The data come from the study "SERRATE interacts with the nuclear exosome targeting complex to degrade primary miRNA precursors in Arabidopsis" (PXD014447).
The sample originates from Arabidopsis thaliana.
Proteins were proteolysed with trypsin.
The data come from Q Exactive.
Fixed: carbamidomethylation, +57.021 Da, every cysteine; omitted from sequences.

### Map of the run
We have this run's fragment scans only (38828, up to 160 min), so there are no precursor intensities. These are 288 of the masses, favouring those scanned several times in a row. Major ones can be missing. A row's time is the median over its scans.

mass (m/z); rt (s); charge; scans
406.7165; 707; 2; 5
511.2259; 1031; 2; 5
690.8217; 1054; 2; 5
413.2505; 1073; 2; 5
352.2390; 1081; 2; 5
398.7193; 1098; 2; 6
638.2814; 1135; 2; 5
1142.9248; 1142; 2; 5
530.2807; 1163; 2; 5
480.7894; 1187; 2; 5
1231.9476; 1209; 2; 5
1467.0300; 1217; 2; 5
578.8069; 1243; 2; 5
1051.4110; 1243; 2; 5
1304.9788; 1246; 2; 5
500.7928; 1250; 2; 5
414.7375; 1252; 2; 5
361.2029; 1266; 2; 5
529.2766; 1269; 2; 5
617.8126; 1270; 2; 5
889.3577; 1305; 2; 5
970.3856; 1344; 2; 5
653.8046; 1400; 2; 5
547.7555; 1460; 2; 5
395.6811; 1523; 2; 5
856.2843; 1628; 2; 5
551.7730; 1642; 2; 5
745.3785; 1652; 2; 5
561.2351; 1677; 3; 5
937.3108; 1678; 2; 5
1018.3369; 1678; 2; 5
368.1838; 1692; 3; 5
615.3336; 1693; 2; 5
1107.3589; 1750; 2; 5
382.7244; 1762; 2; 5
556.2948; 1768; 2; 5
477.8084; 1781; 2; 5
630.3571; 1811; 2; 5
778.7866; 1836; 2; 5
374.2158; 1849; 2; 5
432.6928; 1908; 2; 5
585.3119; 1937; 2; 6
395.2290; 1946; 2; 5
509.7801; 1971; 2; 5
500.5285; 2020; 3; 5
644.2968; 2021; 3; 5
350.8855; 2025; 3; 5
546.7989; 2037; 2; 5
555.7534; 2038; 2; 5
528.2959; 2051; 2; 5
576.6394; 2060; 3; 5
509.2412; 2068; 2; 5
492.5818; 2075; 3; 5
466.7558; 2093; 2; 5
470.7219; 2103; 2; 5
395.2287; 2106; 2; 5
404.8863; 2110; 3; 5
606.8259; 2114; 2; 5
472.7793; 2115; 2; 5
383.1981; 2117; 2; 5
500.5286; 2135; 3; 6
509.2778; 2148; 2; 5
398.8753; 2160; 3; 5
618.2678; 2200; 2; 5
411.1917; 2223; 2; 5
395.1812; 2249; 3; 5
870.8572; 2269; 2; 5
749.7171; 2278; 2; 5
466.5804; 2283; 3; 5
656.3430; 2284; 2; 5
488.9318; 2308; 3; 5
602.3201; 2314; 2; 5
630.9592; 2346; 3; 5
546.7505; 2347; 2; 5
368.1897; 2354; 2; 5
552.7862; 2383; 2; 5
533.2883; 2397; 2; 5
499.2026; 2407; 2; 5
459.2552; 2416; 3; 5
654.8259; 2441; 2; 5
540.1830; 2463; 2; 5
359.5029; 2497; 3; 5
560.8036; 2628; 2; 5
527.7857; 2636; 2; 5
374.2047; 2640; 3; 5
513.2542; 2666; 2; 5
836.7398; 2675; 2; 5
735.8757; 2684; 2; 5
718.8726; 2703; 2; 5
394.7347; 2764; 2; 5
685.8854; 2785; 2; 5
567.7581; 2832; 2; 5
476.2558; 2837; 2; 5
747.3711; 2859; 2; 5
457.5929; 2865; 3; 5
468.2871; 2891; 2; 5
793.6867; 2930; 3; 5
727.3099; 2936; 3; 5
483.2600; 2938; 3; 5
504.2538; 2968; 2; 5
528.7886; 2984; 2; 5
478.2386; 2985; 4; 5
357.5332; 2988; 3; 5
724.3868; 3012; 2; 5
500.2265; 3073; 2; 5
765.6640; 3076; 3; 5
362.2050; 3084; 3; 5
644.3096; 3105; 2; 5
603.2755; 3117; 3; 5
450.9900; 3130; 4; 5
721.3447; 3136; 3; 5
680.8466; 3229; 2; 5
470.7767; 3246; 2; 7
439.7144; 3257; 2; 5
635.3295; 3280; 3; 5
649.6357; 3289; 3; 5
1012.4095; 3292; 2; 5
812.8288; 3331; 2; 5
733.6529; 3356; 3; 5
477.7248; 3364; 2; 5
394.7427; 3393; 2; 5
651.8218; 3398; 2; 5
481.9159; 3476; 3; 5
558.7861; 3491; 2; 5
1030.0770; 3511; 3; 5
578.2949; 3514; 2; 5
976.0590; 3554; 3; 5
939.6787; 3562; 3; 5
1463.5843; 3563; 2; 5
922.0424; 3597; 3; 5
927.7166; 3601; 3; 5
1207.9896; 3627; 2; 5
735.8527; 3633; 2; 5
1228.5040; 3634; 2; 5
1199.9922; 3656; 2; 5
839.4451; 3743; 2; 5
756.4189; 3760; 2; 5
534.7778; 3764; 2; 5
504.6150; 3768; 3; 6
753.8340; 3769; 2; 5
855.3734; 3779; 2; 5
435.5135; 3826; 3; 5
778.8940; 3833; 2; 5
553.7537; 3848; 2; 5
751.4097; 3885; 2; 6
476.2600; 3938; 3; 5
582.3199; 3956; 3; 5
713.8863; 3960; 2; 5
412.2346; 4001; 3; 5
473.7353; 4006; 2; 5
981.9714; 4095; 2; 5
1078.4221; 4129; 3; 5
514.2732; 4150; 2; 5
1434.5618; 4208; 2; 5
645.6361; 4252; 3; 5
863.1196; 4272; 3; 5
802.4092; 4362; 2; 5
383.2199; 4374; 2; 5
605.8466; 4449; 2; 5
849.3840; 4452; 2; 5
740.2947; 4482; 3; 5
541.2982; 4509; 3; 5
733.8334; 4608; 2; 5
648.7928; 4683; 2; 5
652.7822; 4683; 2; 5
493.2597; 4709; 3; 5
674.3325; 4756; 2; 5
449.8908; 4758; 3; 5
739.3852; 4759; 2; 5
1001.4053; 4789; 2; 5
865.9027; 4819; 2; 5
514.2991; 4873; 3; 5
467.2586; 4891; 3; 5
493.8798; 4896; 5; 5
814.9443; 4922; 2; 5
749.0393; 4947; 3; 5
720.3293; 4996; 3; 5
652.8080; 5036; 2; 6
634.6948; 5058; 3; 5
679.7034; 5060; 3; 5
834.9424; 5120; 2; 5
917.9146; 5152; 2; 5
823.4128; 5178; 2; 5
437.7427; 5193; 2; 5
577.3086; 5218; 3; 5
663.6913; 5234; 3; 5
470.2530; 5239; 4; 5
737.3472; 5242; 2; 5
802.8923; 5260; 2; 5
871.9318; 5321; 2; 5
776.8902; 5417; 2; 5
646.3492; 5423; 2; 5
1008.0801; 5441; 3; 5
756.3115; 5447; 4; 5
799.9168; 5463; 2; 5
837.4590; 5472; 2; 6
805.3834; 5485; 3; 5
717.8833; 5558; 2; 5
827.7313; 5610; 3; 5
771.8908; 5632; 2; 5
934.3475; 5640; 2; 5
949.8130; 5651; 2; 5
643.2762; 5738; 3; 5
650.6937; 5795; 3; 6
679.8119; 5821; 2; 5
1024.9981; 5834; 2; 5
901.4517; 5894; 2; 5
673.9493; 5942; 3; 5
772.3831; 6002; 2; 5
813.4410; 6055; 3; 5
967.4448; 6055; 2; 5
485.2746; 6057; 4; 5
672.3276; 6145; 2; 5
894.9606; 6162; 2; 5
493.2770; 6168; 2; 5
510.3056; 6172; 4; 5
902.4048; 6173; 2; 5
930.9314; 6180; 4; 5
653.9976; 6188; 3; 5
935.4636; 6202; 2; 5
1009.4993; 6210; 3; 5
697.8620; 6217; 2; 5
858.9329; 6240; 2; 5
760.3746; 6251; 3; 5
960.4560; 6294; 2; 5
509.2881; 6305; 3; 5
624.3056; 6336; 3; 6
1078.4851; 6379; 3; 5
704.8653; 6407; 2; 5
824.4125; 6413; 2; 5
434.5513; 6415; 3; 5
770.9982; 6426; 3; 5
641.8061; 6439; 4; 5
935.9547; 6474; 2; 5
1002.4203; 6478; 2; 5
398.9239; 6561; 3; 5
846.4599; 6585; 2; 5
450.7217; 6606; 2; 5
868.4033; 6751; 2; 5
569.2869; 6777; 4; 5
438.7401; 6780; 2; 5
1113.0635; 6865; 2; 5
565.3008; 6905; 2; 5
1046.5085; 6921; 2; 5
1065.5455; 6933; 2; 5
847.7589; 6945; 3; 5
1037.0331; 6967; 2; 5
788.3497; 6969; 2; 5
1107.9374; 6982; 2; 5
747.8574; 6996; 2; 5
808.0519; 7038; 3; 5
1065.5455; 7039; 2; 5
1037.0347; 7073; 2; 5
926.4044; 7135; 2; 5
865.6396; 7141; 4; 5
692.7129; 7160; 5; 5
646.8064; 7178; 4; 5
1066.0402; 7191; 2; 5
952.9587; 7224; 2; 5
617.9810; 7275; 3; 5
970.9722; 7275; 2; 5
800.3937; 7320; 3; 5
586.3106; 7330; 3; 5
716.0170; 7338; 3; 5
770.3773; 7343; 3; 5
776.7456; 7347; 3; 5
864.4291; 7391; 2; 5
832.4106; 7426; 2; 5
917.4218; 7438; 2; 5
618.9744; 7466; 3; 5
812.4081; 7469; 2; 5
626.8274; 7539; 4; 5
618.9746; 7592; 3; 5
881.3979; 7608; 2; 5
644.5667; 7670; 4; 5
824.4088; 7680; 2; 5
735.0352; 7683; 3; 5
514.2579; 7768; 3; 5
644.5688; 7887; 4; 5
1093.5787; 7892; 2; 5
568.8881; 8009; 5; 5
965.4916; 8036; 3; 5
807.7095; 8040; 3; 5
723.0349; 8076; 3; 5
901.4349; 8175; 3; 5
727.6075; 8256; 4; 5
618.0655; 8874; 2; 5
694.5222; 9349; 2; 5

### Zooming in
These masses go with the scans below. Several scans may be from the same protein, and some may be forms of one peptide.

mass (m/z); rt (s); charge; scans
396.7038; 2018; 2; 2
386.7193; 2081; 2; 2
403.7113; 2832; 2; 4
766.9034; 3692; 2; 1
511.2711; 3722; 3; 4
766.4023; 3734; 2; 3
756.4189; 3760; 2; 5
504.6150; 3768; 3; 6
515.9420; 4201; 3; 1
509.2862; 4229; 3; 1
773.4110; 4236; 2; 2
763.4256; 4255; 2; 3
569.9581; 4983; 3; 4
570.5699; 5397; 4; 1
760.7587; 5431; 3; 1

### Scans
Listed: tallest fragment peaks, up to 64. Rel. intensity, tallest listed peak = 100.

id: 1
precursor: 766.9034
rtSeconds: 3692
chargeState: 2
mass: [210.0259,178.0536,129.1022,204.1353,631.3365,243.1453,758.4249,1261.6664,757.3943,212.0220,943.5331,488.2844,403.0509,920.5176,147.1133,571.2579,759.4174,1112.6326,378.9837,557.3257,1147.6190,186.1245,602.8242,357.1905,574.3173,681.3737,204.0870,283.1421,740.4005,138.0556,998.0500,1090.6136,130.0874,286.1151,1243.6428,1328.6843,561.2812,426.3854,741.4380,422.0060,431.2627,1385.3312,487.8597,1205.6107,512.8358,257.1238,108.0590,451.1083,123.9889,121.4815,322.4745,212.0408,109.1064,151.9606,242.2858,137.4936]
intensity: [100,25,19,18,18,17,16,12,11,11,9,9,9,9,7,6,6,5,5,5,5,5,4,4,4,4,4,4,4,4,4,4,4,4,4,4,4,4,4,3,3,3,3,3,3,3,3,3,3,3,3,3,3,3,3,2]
Best candidate: GGGVGGGFGKGGGVGGGIGK picked at isotope +1 [firm, 99%]
Annotation: 147.1133 is y1, 204.1353 is y2, 431.2627 is y5, 488.2844 is y6, 758.4249 is y10, 943.5331 is y12, 1090.6136 is y13, 1147.6190 is y14, 574.3173 is y14²⁺, 602.8242 is y15²⁺, 1261.6664 is y16, 631.3365 is y16²⁺, 1328.6843 is b18, 129.1022 is y1-H2O, 130.0874 is y1-NH3, 186.1245 is y2-H2O, 571.2579 is b8-H2O, 757.3943 is precursor-H2O²⁺, 243.1453 is GKG internal

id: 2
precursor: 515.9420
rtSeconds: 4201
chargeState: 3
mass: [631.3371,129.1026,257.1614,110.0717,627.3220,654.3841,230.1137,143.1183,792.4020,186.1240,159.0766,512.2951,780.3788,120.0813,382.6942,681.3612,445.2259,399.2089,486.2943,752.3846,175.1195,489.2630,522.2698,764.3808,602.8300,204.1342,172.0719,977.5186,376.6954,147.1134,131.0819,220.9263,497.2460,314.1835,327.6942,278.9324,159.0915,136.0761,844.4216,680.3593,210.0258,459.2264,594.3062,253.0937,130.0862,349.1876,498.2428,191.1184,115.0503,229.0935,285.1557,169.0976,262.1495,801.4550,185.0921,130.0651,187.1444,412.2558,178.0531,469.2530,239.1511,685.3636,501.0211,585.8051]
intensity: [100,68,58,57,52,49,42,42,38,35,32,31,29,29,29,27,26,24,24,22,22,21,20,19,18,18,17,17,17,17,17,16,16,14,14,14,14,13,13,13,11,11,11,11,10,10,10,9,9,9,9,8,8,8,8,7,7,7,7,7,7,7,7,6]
Best candidate: GGGIGGGIGKGGGVGGGFGK [good, 90%]
Annotation: 147.1134 is y1, 204.1342 is y2, 522.2698 is y6, 792.4020 is y10, 977.5186 is y12, 489.2630 is y12²⁺, 602.8300 is y15²⁺, 631.3371 is y16²⁺, 115.0503 is b2, 172.0719 is b3, 285.1557 is b4, 129.1026 is y1-H2O, 130.0862 is y1-NH3, 186.1240 is y2-H2O, 257.1614 is a4, 120.0813 is Imm-F
Likely interfering peptide: GGPREPWHDIHSR, 3+, precursor 515.25. Ions: 175.1195 is y1, 262.1495 is y2, 399.2089 is y3, 497.2460 is b5, 512.2951 is y4, 627.3220 is y5, 764.3808 is y6, 780.3788 is b7

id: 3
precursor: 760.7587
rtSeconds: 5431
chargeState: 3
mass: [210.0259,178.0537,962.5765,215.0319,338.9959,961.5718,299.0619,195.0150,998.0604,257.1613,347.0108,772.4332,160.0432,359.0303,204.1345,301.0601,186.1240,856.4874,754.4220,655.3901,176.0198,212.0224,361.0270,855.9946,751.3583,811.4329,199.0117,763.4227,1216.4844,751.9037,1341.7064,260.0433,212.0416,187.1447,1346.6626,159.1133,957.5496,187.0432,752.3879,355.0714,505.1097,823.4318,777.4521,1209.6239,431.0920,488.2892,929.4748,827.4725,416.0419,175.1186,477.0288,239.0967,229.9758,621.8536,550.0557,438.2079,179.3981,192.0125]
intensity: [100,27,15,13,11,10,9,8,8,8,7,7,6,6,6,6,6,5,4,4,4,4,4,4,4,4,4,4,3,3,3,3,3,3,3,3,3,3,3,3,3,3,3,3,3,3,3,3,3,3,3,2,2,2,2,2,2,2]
Best candidate: GGGIGGGIGKGGGIGGGIGKGGGIGGGIGK picked at isotope +1 [good, 90%]
Annotation: 204.1345 is y2, 159.1133 is y3²⁺, 488.2892 is y6, 772.4332 is y10, 957.5496 is y12, 763.4227 is y20²⁺, 827.4725 is y21²⁺, 855.9946 is y22²⁺, 998.0604 is y26²⁺, 754.4220 is b10, 811.4329 is b11, 1209.6239 is b17, 186.1240 is y2-H2O, 438.2079 is b7-H2O

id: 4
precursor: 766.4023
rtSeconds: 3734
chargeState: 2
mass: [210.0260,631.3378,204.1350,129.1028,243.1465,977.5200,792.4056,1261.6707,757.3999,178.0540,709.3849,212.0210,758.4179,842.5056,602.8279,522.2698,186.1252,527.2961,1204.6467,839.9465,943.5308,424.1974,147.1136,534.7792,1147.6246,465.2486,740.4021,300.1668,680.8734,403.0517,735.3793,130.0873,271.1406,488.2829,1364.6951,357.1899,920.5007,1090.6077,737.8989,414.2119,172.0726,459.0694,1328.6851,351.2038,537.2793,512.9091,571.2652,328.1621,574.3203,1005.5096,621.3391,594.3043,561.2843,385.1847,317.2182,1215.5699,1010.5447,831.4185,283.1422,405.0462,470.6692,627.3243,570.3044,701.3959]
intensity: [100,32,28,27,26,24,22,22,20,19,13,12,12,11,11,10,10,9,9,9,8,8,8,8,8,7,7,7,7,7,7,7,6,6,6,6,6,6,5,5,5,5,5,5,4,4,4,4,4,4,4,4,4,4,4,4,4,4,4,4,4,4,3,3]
Best candidate: GGGVGGGIGKGGGVGGGFGK [firm, 99%]
Annotation: 147.1136 is y1, 204.1350 is y2, 351.2038 is y3, 465.2486 is y5, 522.2698 is y6, 621.3391 is y7, 735.3793 is y9, 792.4056 is y10, 920.5007 is y11, 977.5200 is y12, 1090.6077 is y13, 1147.6246 is y14, 574.3203 is y14²⁺, 1204.6467 is y15, 602.8279 is y15²⁺, 1261.6707 is y16, 631.3378 is y16²⁺, 680.8734 is y17²⁺, 709.3849 is y18²⁺, 737.8989 is y19²⁺, 172.0726 is b3, 271.1406 is b4, 328.1621 is b5, 385.1847 is b6, 740.4021 is b10, 1010.5447 is b14, 1328.6851 is b18, 129.1028 is y1-H2O, 130.0873 is y1-NH3, 186.1252 is y2-H2O, 424.1974 is b7-H2O, 537.2793 is b8-H2O, 594.3043 is b9-H2O, 243.1465 is a4, 300.1668 is a5, 357.1899 is a6, 757.3999 is precursor-H2O²⁺

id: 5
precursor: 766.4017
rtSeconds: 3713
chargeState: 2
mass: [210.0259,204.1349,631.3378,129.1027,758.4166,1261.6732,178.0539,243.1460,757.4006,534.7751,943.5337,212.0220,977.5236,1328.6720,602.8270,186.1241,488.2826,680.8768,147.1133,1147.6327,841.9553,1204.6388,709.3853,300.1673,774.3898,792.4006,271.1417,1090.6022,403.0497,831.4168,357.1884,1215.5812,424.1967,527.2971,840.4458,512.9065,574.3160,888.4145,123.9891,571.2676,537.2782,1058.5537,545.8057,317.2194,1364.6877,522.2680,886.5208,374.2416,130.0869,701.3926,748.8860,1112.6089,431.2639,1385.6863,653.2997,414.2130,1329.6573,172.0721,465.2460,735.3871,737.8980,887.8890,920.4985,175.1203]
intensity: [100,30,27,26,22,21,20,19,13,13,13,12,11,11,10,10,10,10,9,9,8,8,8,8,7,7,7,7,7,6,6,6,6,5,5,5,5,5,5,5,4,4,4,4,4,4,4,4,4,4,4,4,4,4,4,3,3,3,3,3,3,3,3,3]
Best candidate: GGGVGGGFGKGGGVGGGIGK [firm, 99%]
Annotation: 147.1133 is y1, 204.1349 is y2, 317.2194 is y3, 374.2416 is y4, 431.2639 is y5, 488.2826 is y6, 701.3926 is y9, 758.4166 is y10, 886.5208 is y11, 943.5337 is y12, 1090.6022 is y13, 545.8057 is y13²⁺, 1147.6327 is y14, 574.3160 is y14²⁺, 1204.6388 is y15, 602.8270 is y15²⁺, 1261.6732 is y16, 631.3378 is y16²⁺, 680.8768 is y17²⁺, 709.3853 is y18²⁺, 737.8980 is y19²⁺, 172.0721 is b3, 271.1417 is b4, 774.3898 is b10, 831.4168 is b11, 1215.5812 is b17, 1328.6720 is b18, 1385.6863 is b19, 129.1027 is y1-H2O, 130.0869 is y1-NH3, 186.1241 is y2-H2O, 424.1967 is b7-H2O, 571.2676 is b8-H2O, 243.1460 is a4, 757.4006 is precursor-H2O²⁺, 300.1673 is GKGG internal

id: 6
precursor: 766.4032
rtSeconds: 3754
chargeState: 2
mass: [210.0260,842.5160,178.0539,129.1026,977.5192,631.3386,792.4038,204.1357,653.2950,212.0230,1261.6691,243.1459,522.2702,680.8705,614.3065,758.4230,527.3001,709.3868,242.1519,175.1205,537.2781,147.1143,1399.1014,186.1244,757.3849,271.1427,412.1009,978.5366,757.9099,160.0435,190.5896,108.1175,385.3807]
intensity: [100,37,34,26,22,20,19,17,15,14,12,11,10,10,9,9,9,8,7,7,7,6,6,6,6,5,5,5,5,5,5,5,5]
Same precursor as scan 4 and at about the same time. The peaks in common include that scan's y2, y6, y10, y12, y16, y16²⁺, y17²⁺ and y18²⁺.
Best candidate: GGGVGGGIGKGGGVGGGFGK [good, 90%]
Annotation: 147.1143 is y1, 204.1357 is y2, 522.2702 is y6, 792.4038 is y10, 977.5192 is y12, 1261.6691 is y16, 631.3386 is y16²⁺, 680.8705 is y17²⁺, 709.3868 is y18²⁺, 271.1427 is b4, 129.1026 is y1-H2O, 186.1244 is y2-H2O, 537.2781 is b8-H2O, 243.1459 is a4

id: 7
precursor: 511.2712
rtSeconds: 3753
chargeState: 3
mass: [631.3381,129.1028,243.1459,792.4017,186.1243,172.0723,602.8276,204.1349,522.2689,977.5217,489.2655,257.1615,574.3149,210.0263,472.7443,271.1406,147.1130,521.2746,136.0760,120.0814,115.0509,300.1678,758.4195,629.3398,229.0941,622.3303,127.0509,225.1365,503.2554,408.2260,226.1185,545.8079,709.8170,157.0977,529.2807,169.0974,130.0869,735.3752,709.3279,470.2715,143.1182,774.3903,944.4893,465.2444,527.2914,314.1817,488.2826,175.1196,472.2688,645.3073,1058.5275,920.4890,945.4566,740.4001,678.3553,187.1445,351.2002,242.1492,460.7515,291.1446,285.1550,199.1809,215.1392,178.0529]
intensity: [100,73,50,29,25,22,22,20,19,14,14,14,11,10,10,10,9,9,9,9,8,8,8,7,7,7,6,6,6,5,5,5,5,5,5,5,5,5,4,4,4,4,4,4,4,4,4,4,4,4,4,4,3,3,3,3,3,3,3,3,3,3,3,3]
The same neutral mass as scan 6, at another charge and at about the same time. Recurring here: that scan's b4, y1, y2, y6, y10, y12 and y16²⁺.
Best candidate: GGGVGGGIGKGGGVGGGFGK [firm, 99%]
Annotation: 147.1130 is y1, 204.1349 is y2, 351.2002 is y3, 408.2260 is y4, 465.2444 is y5, 522.2689 is y6, 678.3553 is y8, 735.3752 is y9, 792.4017 is y10, 920.4890 is y11, 460.7515 is y11²⁺, 977.5217 is y12, 489.2655 is y12²⁺, 545.8079 is y13²⁺, 574.3149 is y14²⁺, 602.8276 is y15²⁺, 631.3381 is y16²⁺, 115.0509 is b2, 172.0723 is b3, 271.1406 is b4, 740.4001 is b10, 129.1028 is y1-H2O, 130.0869 is y1-NH3, 186.1243 is y2-H2O, 243.1459 is a4, 157.0977 is GV internal, 285.1550 is GGGI internal, 300.1678 is GKGG internal, 120.0814 is Imm-F

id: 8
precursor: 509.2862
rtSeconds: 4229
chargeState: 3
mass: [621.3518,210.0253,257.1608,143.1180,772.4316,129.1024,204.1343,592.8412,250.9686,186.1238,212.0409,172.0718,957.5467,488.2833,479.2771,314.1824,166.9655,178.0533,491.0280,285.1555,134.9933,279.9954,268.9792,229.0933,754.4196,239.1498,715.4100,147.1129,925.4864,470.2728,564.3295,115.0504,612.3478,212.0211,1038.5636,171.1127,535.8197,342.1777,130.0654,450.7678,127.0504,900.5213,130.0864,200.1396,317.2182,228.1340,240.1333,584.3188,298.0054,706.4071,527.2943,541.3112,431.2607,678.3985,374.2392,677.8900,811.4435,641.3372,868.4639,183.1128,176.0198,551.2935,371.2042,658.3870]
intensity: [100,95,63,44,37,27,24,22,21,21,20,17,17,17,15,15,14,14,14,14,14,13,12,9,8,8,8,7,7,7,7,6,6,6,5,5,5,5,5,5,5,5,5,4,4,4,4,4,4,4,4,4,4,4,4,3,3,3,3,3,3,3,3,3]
Best candidate: GGGIGGGIGKGGGIGGGIGK [firm, 99%]
Annotation: 147.1129 is y1, 204.1343 is y2, 317.2182 is y3, 374.2392 is y4, 431.2607 is y5, 488.2833 is y6, 658.3870 is y8, 715.4100 is y9, 772.4316 is y10, 900.5213 is y11, 450.7678 is y11²⁺, 957.5467 is y12, 479.2771 is y12²⁺, 535.8197 is y13²⁺, 564.3295 is y14²⁺, 592.8412 is y15²⁺, 621.3518 is y16²⁺, 677.8900 is y17²⁺, 706.4071 is y18²⁺, 115.0504 is b2, 172.0718 is b3, 285.1555 is b4, 342.1777 is b5, 754.4196 is b10, 811.4435 is b11, 868.4639 is b12, 925.4864 is b13, 1038.5636 is b14, 129.1024 is y1-H2O, 130.0864 is y1-NH3, 186.1238 is y2-H2O, 551.2935 is b8-H2O, 257.1608 is a4, 314.1824 is a5, 143.1180 is GI-CO internal, 171.1127 is GI internal, 228.1340 is GGI internal

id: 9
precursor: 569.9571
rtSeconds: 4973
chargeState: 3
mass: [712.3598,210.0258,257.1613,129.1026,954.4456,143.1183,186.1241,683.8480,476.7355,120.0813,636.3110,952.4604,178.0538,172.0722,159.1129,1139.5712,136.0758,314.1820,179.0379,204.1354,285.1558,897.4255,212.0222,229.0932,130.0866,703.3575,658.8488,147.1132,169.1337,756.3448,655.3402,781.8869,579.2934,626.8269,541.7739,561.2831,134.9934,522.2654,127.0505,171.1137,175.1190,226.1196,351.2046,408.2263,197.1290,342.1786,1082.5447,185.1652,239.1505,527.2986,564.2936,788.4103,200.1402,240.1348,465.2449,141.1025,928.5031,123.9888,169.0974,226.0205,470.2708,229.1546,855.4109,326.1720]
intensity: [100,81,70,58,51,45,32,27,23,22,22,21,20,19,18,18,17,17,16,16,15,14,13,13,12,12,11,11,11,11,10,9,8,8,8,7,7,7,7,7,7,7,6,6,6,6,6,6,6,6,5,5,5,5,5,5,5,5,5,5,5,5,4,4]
Best candidate: GGGIGGGIGKGGGFGGGGGFGK [firm, 99%]
Annotation: 147.1132 is y1, 204.1354 is y2, 351.2046 is y3, 408.2263 is y4, 465.2449 is y5, 522.2654 is y6, 579.2934 is y7, 636.3110 is y8, 897.4255 is y11, 954.4456 is y12, 1082.5447 is y13, 541.7739 is y13²⁺, 1139.5712 is y14, 626.8269 is y15²⁺, 655.3402 is y16²⁺, 683.8480 is y17²⁺, 712.3598 is y18²⁺, 172.0722 is b3, 285.1558 is b4, 342.1786 is b5, 129.1026 is y1-H2O, 130.0866 is y1-NH3, 186.1241 is y2-H2O, 257.1613 is a4, 314.1820 is a5, 229.0932 is GGGG internal, 120.0813 is Imm-F

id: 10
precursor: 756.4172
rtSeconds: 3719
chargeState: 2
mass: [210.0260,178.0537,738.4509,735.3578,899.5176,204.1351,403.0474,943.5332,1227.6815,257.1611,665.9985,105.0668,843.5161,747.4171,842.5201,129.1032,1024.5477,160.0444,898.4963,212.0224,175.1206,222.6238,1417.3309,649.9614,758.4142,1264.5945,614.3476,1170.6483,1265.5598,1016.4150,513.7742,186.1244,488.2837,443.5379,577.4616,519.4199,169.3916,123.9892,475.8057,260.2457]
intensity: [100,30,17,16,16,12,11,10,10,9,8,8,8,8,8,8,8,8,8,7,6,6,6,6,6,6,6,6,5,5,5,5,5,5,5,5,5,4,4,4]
Best candidate: GGGIGGGIGKGGGVGGGIGK [good, 90%]
Annotation: 204.1351 is y2, 488.2837 is y6, 758.4142 is y10, 943.5332 is y12, 1170.6483 is y15, 1227.6815 is y16, 614.3476 is y16²⁺, 1024.5477 is b14, 129.1032 is y1-H2O, 186.1244 is y2-H2O, 747.4171 is precursor-H2O²⁺

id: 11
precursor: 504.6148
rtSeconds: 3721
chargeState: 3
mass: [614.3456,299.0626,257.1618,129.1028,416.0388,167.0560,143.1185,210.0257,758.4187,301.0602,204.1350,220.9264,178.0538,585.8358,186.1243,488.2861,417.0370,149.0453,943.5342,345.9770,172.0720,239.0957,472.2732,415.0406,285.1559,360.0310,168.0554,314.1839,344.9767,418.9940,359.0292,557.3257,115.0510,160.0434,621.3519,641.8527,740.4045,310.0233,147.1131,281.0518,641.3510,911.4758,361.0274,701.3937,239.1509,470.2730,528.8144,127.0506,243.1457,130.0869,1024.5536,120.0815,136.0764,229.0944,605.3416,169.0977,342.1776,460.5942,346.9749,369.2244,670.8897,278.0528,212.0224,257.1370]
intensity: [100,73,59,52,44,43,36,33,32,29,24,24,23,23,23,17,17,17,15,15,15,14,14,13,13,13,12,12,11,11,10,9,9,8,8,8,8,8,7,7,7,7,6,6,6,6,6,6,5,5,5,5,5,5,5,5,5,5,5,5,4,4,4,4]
The same neutral mass as scan 10, in a different charge state and at about the same time. Shared peaks include scan 10's b14, y2, y6, y10, y12 and y16²⁺.
Best candidate: GGGIGGGIGKGGGVGGGIGK [firm, 99%]
Annotation: 147.1131 is y1, 204.1350 is y2, 488.2861 is y6, 701.3937 is y9, 758.4187 is y10, 943.5342 is y12, 472.2732 is y12²⁺, 528.8144 is y13²⁺, 557.3257 is y14²⁺, 585.8358 is y15²⁺, 614.3456 is y16²⁺, 670.8897 is y17²⁺, 115.0510 is b2, 172.0720 is b3, 285.1559 is b4, 342.1776 is b5, 1024.5536 is b14, 129.1028 is y1-H2O, 130.0869 is y1-NH3, 186.1243 is y2-H2O, 257.1618 is a4, 314.1839 is a5, 243.1457 is GKG internal

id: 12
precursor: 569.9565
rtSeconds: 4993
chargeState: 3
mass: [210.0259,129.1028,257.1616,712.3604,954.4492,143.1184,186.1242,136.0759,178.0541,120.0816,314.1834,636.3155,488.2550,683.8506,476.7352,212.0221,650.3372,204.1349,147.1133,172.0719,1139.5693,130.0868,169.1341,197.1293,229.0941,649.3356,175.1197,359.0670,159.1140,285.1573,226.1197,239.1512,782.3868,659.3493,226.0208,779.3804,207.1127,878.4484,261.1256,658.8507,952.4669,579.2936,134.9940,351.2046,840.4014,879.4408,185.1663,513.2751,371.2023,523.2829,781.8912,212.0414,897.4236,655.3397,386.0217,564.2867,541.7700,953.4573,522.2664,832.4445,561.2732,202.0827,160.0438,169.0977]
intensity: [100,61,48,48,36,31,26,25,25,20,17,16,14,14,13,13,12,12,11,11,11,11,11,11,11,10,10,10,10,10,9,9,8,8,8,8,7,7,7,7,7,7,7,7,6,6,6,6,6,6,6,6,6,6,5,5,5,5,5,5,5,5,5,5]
Same precursor as scan 9 and at about the same time. Shared peaks include scan 9's y8, y11, y12, y13²⁺, y14, y16²⁺, y17²⁺ and y18²⁺.
Best candidate: GGGIGGGIGKGGGFGGGGGFGK [firm, 99%]
Annotation: 147.1133 is y1, 204.1349 is y2, 351.2046 is y3, 522.2664 is y6, 579.2936 is y7, 636.3155 is y8, 840.4014 is y10, 897.4236 is y11, 954.4492 is y12, 541.7700 is y13²⁺, 1139.5693 is y14, 655.3397 is y16²⁺, 683.8506 is y17²⁺, 712.3604 is y18²⁺, 172.0719 is b3, 285.1573 is b4, 129.1028 is y1-H2O, 130.0868 is y1-NH3, 186.1242 is y2-H2O, 257.1616 is a4, 564.2867 is precursor-NH3³⁺, 229.0941 is GGGG internal, 120.0816 is Imm-F

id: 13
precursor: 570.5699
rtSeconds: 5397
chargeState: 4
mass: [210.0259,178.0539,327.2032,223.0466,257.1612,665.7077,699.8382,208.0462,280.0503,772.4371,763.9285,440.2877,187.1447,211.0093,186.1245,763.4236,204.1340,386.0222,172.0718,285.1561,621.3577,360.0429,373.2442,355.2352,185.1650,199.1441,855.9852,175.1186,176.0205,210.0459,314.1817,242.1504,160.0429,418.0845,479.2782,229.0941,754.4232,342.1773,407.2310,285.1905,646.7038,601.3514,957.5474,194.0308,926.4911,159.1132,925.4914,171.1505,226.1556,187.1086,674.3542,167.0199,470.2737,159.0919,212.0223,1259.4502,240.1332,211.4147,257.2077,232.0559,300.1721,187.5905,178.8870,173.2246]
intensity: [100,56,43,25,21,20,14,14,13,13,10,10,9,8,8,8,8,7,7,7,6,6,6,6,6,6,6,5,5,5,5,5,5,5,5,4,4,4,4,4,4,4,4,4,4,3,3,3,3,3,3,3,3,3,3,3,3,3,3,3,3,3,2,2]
Relative to scan 8, this peptide measures about 753.41 Da heavier. Shared peaks include scan 8's b5, b10, b13, y2, y10, y12, y12²⁺ and y16²⁺.
Best candidate: GGGIGGGIGKGGGIGGGIGKGGGIGGGIGK [good, 90%]
Annotation: 204.1340 is y2, 159.1132 is y3²⁺, 772.4371 is y10, 957.5474 is y12, 479.2782 is y12²⁺, 621.3577 is y16²⁺, 763.4236 is y20²⁺, 855.9852 is y22²⁺, 646.7038 is y25³⁺, 665.7077 is y26³⁺, 172.0718 is b3, 285.1561 is b4, 342.1773 is b5, 754.4232 is b10, 925.4914 is b13, 186.1245 is y2-H2O, 187.1086 is y2-NH3, 257.1612 is a4, 314.1817 is a5, 763.9285 is y20²⁺ 13C, 926.4911 is b13 13C

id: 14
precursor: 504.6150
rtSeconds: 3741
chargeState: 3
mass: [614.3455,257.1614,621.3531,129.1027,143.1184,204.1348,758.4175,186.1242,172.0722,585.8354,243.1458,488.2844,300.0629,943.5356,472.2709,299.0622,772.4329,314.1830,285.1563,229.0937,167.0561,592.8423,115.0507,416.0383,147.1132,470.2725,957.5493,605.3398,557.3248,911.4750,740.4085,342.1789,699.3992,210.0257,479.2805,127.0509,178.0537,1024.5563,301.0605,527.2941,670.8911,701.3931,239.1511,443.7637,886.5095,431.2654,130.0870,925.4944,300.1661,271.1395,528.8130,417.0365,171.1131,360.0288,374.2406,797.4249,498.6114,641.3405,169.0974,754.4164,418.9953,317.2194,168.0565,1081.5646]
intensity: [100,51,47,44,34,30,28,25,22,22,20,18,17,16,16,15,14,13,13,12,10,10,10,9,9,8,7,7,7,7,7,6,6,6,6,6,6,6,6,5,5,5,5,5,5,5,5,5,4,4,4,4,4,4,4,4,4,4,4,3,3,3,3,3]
Same precursor as scan 11 and at about the same time. The peaks in common include that scan's y10, y12, y12²⁺, y13²⁺, y14²⁺, y15²⁺, y16²⁺ and y17²⁺.
Best candidate: GGGIGGGIGKGGGVGGGIGK [firm, 99%]
Annotation: 147.1132 is y1, 204.1348 is y2, 317.2194 is y3, 374.2406 is y4, 431.2654 is y5, 488.2844 is y6, 701.3931 is y9, 758.4175 is y10, 886.5095 is y11, 443.7637 is y11²⁺, 943.5356 is y12, 472.2709 is y12²⁺, 528.8130 is y13²⁺, 557.3248 is y14²⁺, 585.8354 is y15²⁺, 614.3455 is y16²⁺, 670.8911 is y17²⁺, 699.3992 is y18²⁺, 115.0507 is b2, 172.0722 is b3, 285.1563 is b4, 342.1789 is b5, 754.4164 is b10, 925.4944 is b13, 1024.5563 is b14, 129.1027 is y1-H2O, 130.0870 is y1-NH3, 186.1242 is y2-H2O, 257.1614 is a4, 314.1830 is a5, 498.6114 is precursor-H2O³⁺, 143.1184 is GI-CO internal, 171.1131 is GI internal, 243.1458 is GKG internal, 271.1395 is GGGV internal, 300.1661 is GKGG internal

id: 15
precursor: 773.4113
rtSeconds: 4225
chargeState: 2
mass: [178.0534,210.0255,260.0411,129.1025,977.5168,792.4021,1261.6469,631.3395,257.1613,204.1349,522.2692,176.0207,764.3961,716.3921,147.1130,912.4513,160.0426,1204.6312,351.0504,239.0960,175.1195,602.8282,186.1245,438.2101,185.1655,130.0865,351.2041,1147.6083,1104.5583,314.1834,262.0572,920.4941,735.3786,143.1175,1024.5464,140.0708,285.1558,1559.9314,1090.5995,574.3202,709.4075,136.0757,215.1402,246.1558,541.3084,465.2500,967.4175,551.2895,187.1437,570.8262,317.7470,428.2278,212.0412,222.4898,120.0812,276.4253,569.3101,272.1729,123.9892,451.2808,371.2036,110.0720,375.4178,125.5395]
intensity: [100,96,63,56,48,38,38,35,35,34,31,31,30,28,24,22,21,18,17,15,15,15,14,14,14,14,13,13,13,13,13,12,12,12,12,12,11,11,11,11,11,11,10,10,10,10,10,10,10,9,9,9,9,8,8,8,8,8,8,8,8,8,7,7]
Same neutral mass as scan 2, at another charge and at about the same time. Recurring here: scan 2's b4, y1, y2, y6, y10, y12, y15²⁺ and y16²⁺.
Best candidate: GGGIGGGIGKGGGVGGGFGK [firm, 99%]
Annotation: 147.1130 is y1, 204.1349 is y2, 351.2041 is y3, 465.2500 is y5, 522.2692 is y6, 735.3786 is y9, 792.4021 is y10, 920.4941 is y11, 977.5168 is y12, 1090.5995 is y13, 1147.6083 is y14, 574.3202 is y14²⁺, 1204.6312 is y15, 602.8282 is y15²⁺, 1261.6469 is y16, 631.3395 is y16²⁺, 716.3921 is y18²⁺, 285.1558 is b4, 569.3101 is b8, 1024.5464 is b14, 129.1025 is y1-H2O, 130.0865 is y1-NH3, 186.1245 is y2-H2O, 438.2101 is b7-H2O, 551.2895 is b8-H2O, 257.1613 is a4, 541.3084 is a8, 764.3961 is precursor-H2O²⁺, 120.0812 is Imm-F

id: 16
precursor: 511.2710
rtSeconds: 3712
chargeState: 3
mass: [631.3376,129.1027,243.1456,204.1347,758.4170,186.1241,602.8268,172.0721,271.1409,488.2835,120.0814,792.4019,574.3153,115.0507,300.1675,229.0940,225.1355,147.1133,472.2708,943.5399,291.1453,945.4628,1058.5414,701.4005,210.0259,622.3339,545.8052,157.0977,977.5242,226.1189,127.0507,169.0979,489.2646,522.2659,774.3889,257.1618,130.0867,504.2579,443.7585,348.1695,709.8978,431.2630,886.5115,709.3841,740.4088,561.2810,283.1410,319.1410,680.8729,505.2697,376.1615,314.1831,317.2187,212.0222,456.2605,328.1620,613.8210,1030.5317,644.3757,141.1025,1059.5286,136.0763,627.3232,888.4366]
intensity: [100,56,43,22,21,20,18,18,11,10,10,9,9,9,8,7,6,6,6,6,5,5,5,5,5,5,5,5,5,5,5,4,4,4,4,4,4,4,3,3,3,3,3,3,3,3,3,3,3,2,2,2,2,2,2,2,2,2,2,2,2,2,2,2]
Same neutral mass as scan 5, in a different charge state and at about the same time. The peaks in common include scan 5's y11, y12, y13²⁺, y14²⁺, y15²⁺, y16²⁺, y17²⁺ and y18²⁺.
Best candidate: GGGVGGGFGKGGGVGGGIGK [firm, 99%]
Annotation: 147.1133 is y1, 204.1347 is y2, 317.2187 is y3, 431.2630 is y5, 488.2835 is y6, 644.3757 is y8, 701.4005 is y9, 758.4170 is y10, 886.5115 is y11, 443.7585 is y11²⁺, 943.5399 is y12, 472.2708 is y12²⁺, 545.8052 is y13²⁺, 574.3153 is y14²⁺, 602.8268 is y15²⁺, 631.3376 is y16²⁺, 680.8729 is y17²⁺, 709.3841 is y18²⁺, 115.0507 is b2, 172.0721 is b3, 271.1409 is b4, 328.1620 is b5, 774.3889 is b10, 888.4366 is b12, 945.4628 is b13, 129.1027 is y1-H2O, 130.0867 is y1-NH3, 186.1241 is y2-H2O, 243.1456 is a4, 300.1675 is a5, 505.2697 is precursor-H2O³⁺, 157.0977 is GV internal, 319.1410 is GGGF internal, 120.0814 is Imm-F

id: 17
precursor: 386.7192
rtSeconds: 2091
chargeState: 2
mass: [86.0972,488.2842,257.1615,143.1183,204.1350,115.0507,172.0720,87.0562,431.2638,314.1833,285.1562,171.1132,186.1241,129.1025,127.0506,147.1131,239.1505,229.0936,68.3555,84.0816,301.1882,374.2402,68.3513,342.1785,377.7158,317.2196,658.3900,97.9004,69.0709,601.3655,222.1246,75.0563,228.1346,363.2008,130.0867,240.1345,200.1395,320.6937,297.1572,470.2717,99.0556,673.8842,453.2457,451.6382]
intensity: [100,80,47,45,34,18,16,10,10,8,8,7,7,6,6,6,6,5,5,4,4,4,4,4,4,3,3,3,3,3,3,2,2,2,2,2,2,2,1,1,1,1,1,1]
Relative to scan 10, the neutral mass is about 739.40 Da lighter. The peaks in common include that scan's y2 and y6. Shifted by that mass: scan 10's b14 to 285.1562 (b4 here), y15 to 431.2638 (y5 here).
Best candidate: GGGIGGGIGK [firm, 99%]
Annotation: 147.1131 is y1, 204.1350 is y2, 317.2196 is y3, 374.2402 is y4, 431.2638 is y5, 488.2842 is y6, 601.3655 is y7, 301.1882 is y7²⁺, 658.3900 is y8, 115.0507 is b2, 172.0720 is b3, 285.1562 is b4, 342.1785 is b5, 129.1025 is y1-H2O, 130.0867 is y1-NH3, 186.1241 is y2-H2O, 87.0562 is a2, 257.1615 is a4, 314.1833 is a5, 377.7158 is precursor-H2O²⁺, 143.1183 is GI-CO internal, 171.1132 is GI internal, 228.1346 is GGI internal, 84.0816 is Imm-K-NH3, 86.0972 is Imm-L/I

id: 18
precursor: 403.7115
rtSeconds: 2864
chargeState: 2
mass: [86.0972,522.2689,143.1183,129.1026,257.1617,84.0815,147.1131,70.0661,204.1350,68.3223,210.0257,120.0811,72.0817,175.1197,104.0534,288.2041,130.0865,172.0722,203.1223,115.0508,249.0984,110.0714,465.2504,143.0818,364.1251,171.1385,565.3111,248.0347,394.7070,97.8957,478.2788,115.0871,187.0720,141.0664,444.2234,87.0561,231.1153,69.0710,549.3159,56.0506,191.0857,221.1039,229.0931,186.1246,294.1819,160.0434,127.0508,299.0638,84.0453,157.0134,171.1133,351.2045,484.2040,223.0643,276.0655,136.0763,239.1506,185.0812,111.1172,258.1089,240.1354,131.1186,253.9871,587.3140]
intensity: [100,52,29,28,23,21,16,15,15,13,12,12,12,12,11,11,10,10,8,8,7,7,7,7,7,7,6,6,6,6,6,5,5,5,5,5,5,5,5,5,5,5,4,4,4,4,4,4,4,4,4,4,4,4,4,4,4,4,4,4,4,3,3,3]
Best candidate: GGGIGGGFGK [firm, 99%]
Annotation: 147.1131 is y1, 204.1350 is y2, 351.2045 is y3, 465.2504 is y5, 522.2689 is y6, 115.0508 is b2, 172.0722 is b3, 129.1026 is y1-H2O, 130.0865 is y1-NH3, 186.1246 is y2-H2O, 87.0561 is a2, 394.7070 is precursor-H2O²⁺, 84.0815 is Imm-K-NH3, 86.0972 is Imm-L/I, 120.0811 is Imm-F

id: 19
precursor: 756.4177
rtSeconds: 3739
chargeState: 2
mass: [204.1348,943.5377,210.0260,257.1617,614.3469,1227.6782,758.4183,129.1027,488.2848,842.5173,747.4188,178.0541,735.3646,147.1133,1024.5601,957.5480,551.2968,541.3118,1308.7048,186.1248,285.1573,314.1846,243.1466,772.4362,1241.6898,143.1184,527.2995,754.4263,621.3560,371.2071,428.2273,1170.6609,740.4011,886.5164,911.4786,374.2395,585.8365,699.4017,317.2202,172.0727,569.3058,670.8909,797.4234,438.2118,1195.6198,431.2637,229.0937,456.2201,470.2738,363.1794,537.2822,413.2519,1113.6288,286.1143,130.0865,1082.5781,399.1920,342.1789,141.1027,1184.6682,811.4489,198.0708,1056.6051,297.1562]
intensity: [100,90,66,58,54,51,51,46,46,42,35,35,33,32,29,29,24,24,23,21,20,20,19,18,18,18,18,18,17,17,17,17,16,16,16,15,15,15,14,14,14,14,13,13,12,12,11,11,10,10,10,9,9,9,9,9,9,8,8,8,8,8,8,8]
Same precursor as scan 10 and at about the same time. Shared peaks include that scan's b14, y2, y6, y10, y12, y15, y16 and y16²⁺.
Best candidate: GGGIGGGIGKGGGVGGGIGK [firm, 99%]
Annotation: 147.1133 is y1, 204.1348 is y2, 317.2202 is y3, 374.2395 is y4, 431.2637 is y5, 488.2848 is y6, 758.4183 is y10, 886.5164 is y11, 943.5377 is y12, 1113.6288 is y14, 1170.6609 is y15, 585.8365 is y15²⁺, 1227.6782 is y16, 614.3469 is y16²⁺, 670.8909 is y17²⁺, 699.4017 is y18²⁺, 172.0727 is b3, 285.1573 is b4, 342.1789 is b5, 456.2201 is b7, 569.3058 is b8, 754.4263 is b10, 811.4489 is b11, 1024.5601 is b14, 1195.6198 is b17, 1308.7048 is b18, 129.1027 is y1-H2O, 130.0865 is y1-NH3, 186.1248 is y2-H2O, 438.2118 is b7-H2O, 551.2968 is b8-H2O, 257.1617 is a4, 314.1846 is a5, 428.2273 is a7, 541.3118 is a8, 747.4188 is precursor-H2O²⁺, 243.1466 is GKG internal

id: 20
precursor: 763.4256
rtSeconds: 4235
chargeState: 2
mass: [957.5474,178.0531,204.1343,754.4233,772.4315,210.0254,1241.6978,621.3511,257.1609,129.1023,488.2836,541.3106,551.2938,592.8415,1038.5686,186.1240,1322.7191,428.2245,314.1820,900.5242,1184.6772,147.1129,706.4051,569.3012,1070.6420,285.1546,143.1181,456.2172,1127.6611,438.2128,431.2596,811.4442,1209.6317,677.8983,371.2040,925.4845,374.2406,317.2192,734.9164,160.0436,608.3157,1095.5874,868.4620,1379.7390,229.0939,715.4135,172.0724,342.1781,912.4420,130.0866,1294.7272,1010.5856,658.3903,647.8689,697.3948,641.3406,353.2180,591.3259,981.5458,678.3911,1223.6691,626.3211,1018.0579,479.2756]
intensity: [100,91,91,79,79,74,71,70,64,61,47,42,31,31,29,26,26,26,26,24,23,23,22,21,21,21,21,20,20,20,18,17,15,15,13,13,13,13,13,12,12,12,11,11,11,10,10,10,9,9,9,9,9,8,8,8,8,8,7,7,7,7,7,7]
The same neutral mass as scan 8, in a different charge state and at about the same time. The peaks in common include scan 8's y10, y11, y12, y12²⁺, y15²⁺, y16²⁺, y17²⁺ and y18²⁺.
Best candidate: GGGIGGGIGKGGGIGGGIGK [firm, 99%]
Annotation: 147.1129 is y1, 204.1343 is y2, 317.2192 is y3, 374.2406 is y4, 431.2596 is y5, 488.2836 is y6, 658.3903 is y8, 715.4135 is y9, 772.4315 is y10, 900.5242 is y11, 957.5474 is y12, 479.2756 is y12²⁺, 1070.6420 is y13, 1127.6611 is y14, 1184.6772 is y15, 592.8415 is y15²⁺, 1241.6978 is y16, 621.3511 is y16²⁺, 677.8983 is y17²⁺, 706.4051 is y18²⁺, 734.9164 is y19²⁺, 172.0724 is b3, 285.1546 is b4, 342.1781 is b5, 456.2172 is b7, 569.3012 is b8, 626.3211 is b9, 754.4233 is b10, 811.4442 is b11, 868.4620 is b12, 925.4845 is b13, 1038.5686 is b14, 1095.5874 is b15, 1209.6317 is b17, 1322.7191 is b18, 1379.7390 is b19, 129.1023 is y1-H2O, 130.0866 is y1-NH3, 186.1240 is y2-H2O, 438.2128 is b7-H2O, 551.2938 is b8-H2O, 608.3157 is b9-H2O, 257.1609 is a4, 314.1820 is a5, 428.2245 is a7, 541.3106 is a8, 1294.7272 is a18

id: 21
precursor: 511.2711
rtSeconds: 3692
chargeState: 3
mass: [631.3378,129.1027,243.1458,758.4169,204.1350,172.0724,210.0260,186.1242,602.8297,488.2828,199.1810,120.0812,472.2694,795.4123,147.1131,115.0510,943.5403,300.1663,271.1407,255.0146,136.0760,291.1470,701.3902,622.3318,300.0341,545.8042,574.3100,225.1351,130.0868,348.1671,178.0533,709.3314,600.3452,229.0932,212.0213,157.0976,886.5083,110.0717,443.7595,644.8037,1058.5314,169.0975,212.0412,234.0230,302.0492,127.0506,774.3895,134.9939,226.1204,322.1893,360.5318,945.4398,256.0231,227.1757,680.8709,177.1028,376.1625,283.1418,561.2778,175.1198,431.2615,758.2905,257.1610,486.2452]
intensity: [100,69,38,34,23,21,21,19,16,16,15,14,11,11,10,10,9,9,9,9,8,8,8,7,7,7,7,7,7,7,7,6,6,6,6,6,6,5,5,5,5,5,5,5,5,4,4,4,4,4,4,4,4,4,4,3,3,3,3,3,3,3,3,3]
Same precursor as scan 16 and at about the same time. Recurring here: that scan's y11²⁺, y12, y12²⁺, y13²⁺, y14²⁺, y15²⁺, y16²⁺ and y17²⁺.
Best candidate: GGGVGGGFGKGGGVGGGIGK [firm, 99%]
Annotation: 147.1131 is y1, 204.1350 is y2, 431.2615 is y5, 488.2828 is y6, 701.3902 is y9, 758.4169 is y10, 886.5083 is y11, 443.7595 is y11²⁺, 943.5403 is y12, 472.2694 is y12²⁺, 545.8042 is y13²⁺, 574.3100 is y14²⁺, 602.8297 is y15²⁺, 631.3378 is y16²⁺, 680.8709 is y17²⁺, 115.0510 is b2, 172.0724 is b3, 271.1407 is b4, 774.3895 is b10, 129.1027 is y1-H2O, 130.0868 is y1-NH3, 186.1242 is y2-H2O, 243.1458 is a4, 157.0976 is GV internal, 300.1663 is GKGG internal, 120.0812 is Imm-F

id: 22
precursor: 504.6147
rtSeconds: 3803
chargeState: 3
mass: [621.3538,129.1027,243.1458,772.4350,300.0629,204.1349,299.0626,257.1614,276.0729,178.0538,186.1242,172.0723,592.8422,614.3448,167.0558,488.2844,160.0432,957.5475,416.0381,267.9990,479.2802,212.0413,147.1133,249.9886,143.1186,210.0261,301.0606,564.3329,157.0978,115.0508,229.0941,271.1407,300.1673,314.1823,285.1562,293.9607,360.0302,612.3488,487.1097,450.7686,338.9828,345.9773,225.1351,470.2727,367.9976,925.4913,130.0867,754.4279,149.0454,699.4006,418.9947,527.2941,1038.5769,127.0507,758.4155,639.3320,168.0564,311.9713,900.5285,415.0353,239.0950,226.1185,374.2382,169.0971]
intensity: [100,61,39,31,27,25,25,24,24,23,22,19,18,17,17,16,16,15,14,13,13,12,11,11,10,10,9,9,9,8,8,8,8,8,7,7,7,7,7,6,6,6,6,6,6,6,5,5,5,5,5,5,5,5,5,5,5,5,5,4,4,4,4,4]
Against scan 17, this peptide measures about 739.40 Da heavier. The peaks in common include scan 17's b2, b3, y1, y2, y4 and y6.
Best candidate: GGGVGGGIGKGGGIGGGIGK [firm, 99%]
Annotation: 147.1133 is y1, 204.1349 is y2, 374.2382 is y4, 488.2844 is y6, 772.4350 is y10, 900.5285 is y11, 450.7686 is y11²⁺, 957.5475 is y12, 479.2802 is y12²⁺, 564.3329 is y14²⁺, 592.8422 is y15²⁺, 621.3538 is y16²⁺, 699.4006 is y18²⁺, 115.0508 is b2, 172.0723 is b3, 271.1407 is b4, 129.1027 is y1-H2O, 130.0867 is y1-NH3, 186.1242 is y2-H2O, 243.1458 is a4, 285.1562 is GGGI internal, 300.1673 is GKGG internal

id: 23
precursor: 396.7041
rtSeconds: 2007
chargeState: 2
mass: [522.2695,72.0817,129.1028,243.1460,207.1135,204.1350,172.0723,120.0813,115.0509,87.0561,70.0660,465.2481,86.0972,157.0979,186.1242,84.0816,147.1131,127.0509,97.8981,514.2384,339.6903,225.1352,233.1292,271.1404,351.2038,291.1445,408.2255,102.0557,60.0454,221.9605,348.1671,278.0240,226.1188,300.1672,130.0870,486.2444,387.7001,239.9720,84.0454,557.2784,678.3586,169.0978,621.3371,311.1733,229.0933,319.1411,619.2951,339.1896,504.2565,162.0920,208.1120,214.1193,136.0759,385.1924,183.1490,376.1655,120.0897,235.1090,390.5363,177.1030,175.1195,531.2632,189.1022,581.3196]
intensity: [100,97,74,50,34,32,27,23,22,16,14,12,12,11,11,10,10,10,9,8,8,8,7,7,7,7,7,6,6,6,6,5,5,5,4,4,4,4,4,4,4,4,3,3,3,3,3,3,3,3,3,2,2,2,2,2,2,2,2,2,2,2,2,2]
Compared with scan 5, this peptide measures about 739.40 Da lighter. Shared peaks include scan 5's b3, b4, y1 and y2. Moved by the same mass, divided by the ion's charge: scan 5's y13 to 351.2038 (y3 here), y15 to 465.2481 (y5 here), y15²⁺ to 233.1292 (y5²⁺ here), y16 to 522.2695 (y6 here), y17²⁺ to 311.1733 (y7²⁺ here).
Best candidate: GGGVGGGFGK [firm, 99%]
Annotation: 147.1131 is y1, 204.1350 is y2, 351.2038 is y3, 408.2255 is y4, 465.2481 is y5, 233.1292 is y5²⁺, 522.2695 is y6, 621.3371 is y7, 311.1733 is y7²⁺, 678.3586 is y8, 115.0509 is b2, 172.0723 is b3, 271.1404 is b4, 129.1028 is y1-H2O, 130.0870 is y1-NH3, 186.1242 is y2-H2O, 87.0561 is a2, 243.1460 is a4, 387.7001 is precursor-H2O²⁺, 157.0979 is GV internal, 214.1193 is GGV internal, 319.1411 is GGGF internal, 72.0817 is Imm-V, 84.0816 is Imm-K-NH3, 120.0813 is Imm-F

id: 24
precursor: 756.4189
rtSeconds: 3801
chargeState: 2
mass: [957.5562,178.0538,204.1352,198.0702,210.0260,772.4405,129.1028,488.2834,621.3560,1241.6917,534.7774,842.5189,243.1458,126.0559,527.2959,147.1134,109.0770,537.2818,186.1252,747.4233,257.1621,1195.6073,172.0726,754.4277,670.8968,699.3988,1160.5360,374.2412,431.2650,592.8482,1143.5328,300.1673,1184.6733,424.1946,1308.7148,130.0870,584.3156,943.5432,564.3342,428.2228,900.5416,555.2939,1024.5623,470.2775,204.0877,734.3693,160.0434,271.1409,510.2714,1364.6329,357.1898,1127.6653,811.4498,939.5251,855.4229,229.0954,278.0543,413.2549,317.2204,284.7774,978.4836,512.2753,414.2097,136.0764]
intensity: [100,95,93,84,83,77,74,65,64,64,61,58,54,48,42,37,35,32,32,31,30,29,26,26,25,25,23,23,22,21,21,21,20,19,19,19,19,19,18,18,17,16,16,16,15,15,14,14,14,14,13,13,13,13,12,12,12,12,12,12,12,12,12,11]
The same neutral mass as scan 22, in a different charge state and at about the same time. Recurring here: that scan's y6, y10, y11, y12, y14²⁺, y15²⁺, y16²⁺ and y18²⁺.
Best candidate: GGGVGGGIGKGGGIGGGIGK [firm, 99%]
Annotation: 147.1134 is y1, 204.1352 is y2, 317.2204 is y3, 374.2412 is y4, 431.2650 is y5, 488.2834 is y6, 772.4405 is y10, 900.5416 is y11, 957.5562 is y12, 1127.6653 is y14, 564.3342 is y14²⁺, 1184.6733 is y15, 592.8482 is y15²⁺, 1241.6917 is y16, 621.3560 is y16²⁺, 670.8968 is y17²⁺, 699.3988 is y18²⁺, 172.0726 is b3, 271.1409 is b4, 555.2939 is b8, 1024.5623 is b14, 1195.6073 is b17, 1308.7148 is b18, 129.1028 is y1-H2O, 130.0870 is y1-NH3, 186.1252 is y2-H2O, 424.1946 is b7-H2O, 537.2818 is b8-H2O, 243.1458 is a4, 527.2959 is a8, 747.4233 is precursor-H2O²⁺, 300.1673 is GKGG internal

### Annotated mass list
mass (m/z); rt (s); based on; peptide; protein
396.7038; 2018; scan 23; GGGVGGGFGK; KRATOS
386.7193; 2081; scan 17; GGGIGGGIGK; KRATOS
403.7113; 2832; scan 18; GGGIGGGFGK; KRATOS
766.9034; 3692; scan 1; GGGVGGGFGKGGGVGGGIGK picked at isotope +1; KRATOS
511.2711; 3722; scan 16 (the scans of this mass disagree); GGGVGGGFGKGGGVGGGIGK; KRATOS
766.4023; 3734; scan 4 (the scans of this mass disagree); GGGVGGGIGKGGGVGGGFGK; KRATOS
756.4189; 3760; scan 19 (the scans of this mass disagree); GGGIGGGIGKGGGVGGGIGK; KRATOS
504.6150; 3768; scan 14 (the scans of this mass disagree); GGGIGGGIGKGGGVGGGIGK; KRATOS
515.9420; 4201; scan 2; GGGIGGGIGKGGGVGGGFGK; KRATOS
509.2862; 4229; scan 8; GGGIGGGIGKGGGIGGGIGK; KRATOS
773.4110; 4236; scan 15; GGGIGGGIGKGGGVGGGFGK; KRATOS
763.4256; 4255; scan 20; GGGIGGGIGKGGGIGGGIGK; KRATOS
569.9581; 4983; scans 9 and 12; GGGIGGGIGKGGGFGGGGGFGK; KRATOS
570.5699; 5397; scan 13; GGGIGGGIGKGGGIGGGIGKGGGIGGGIGK; KRATOS
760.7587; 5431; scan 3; GGGIGGGIGKGGGIGGGIGKGGGIGGGIGK picked at isotope +1; KRATOS

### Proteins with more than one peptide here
- Scans 1, 2, 3, 4, 5, 6, 7, 8, 9, 10, 11, 12, 13, 14, 15, 16, 17, 18, 19, 20, 21, 22, 23 and 24: 11 peptides of Transmembrane protein (KRATOS, Q9LW52). These scans cover residues 117-156, 167-236, 361-370 and 393-414 of its 452 residues.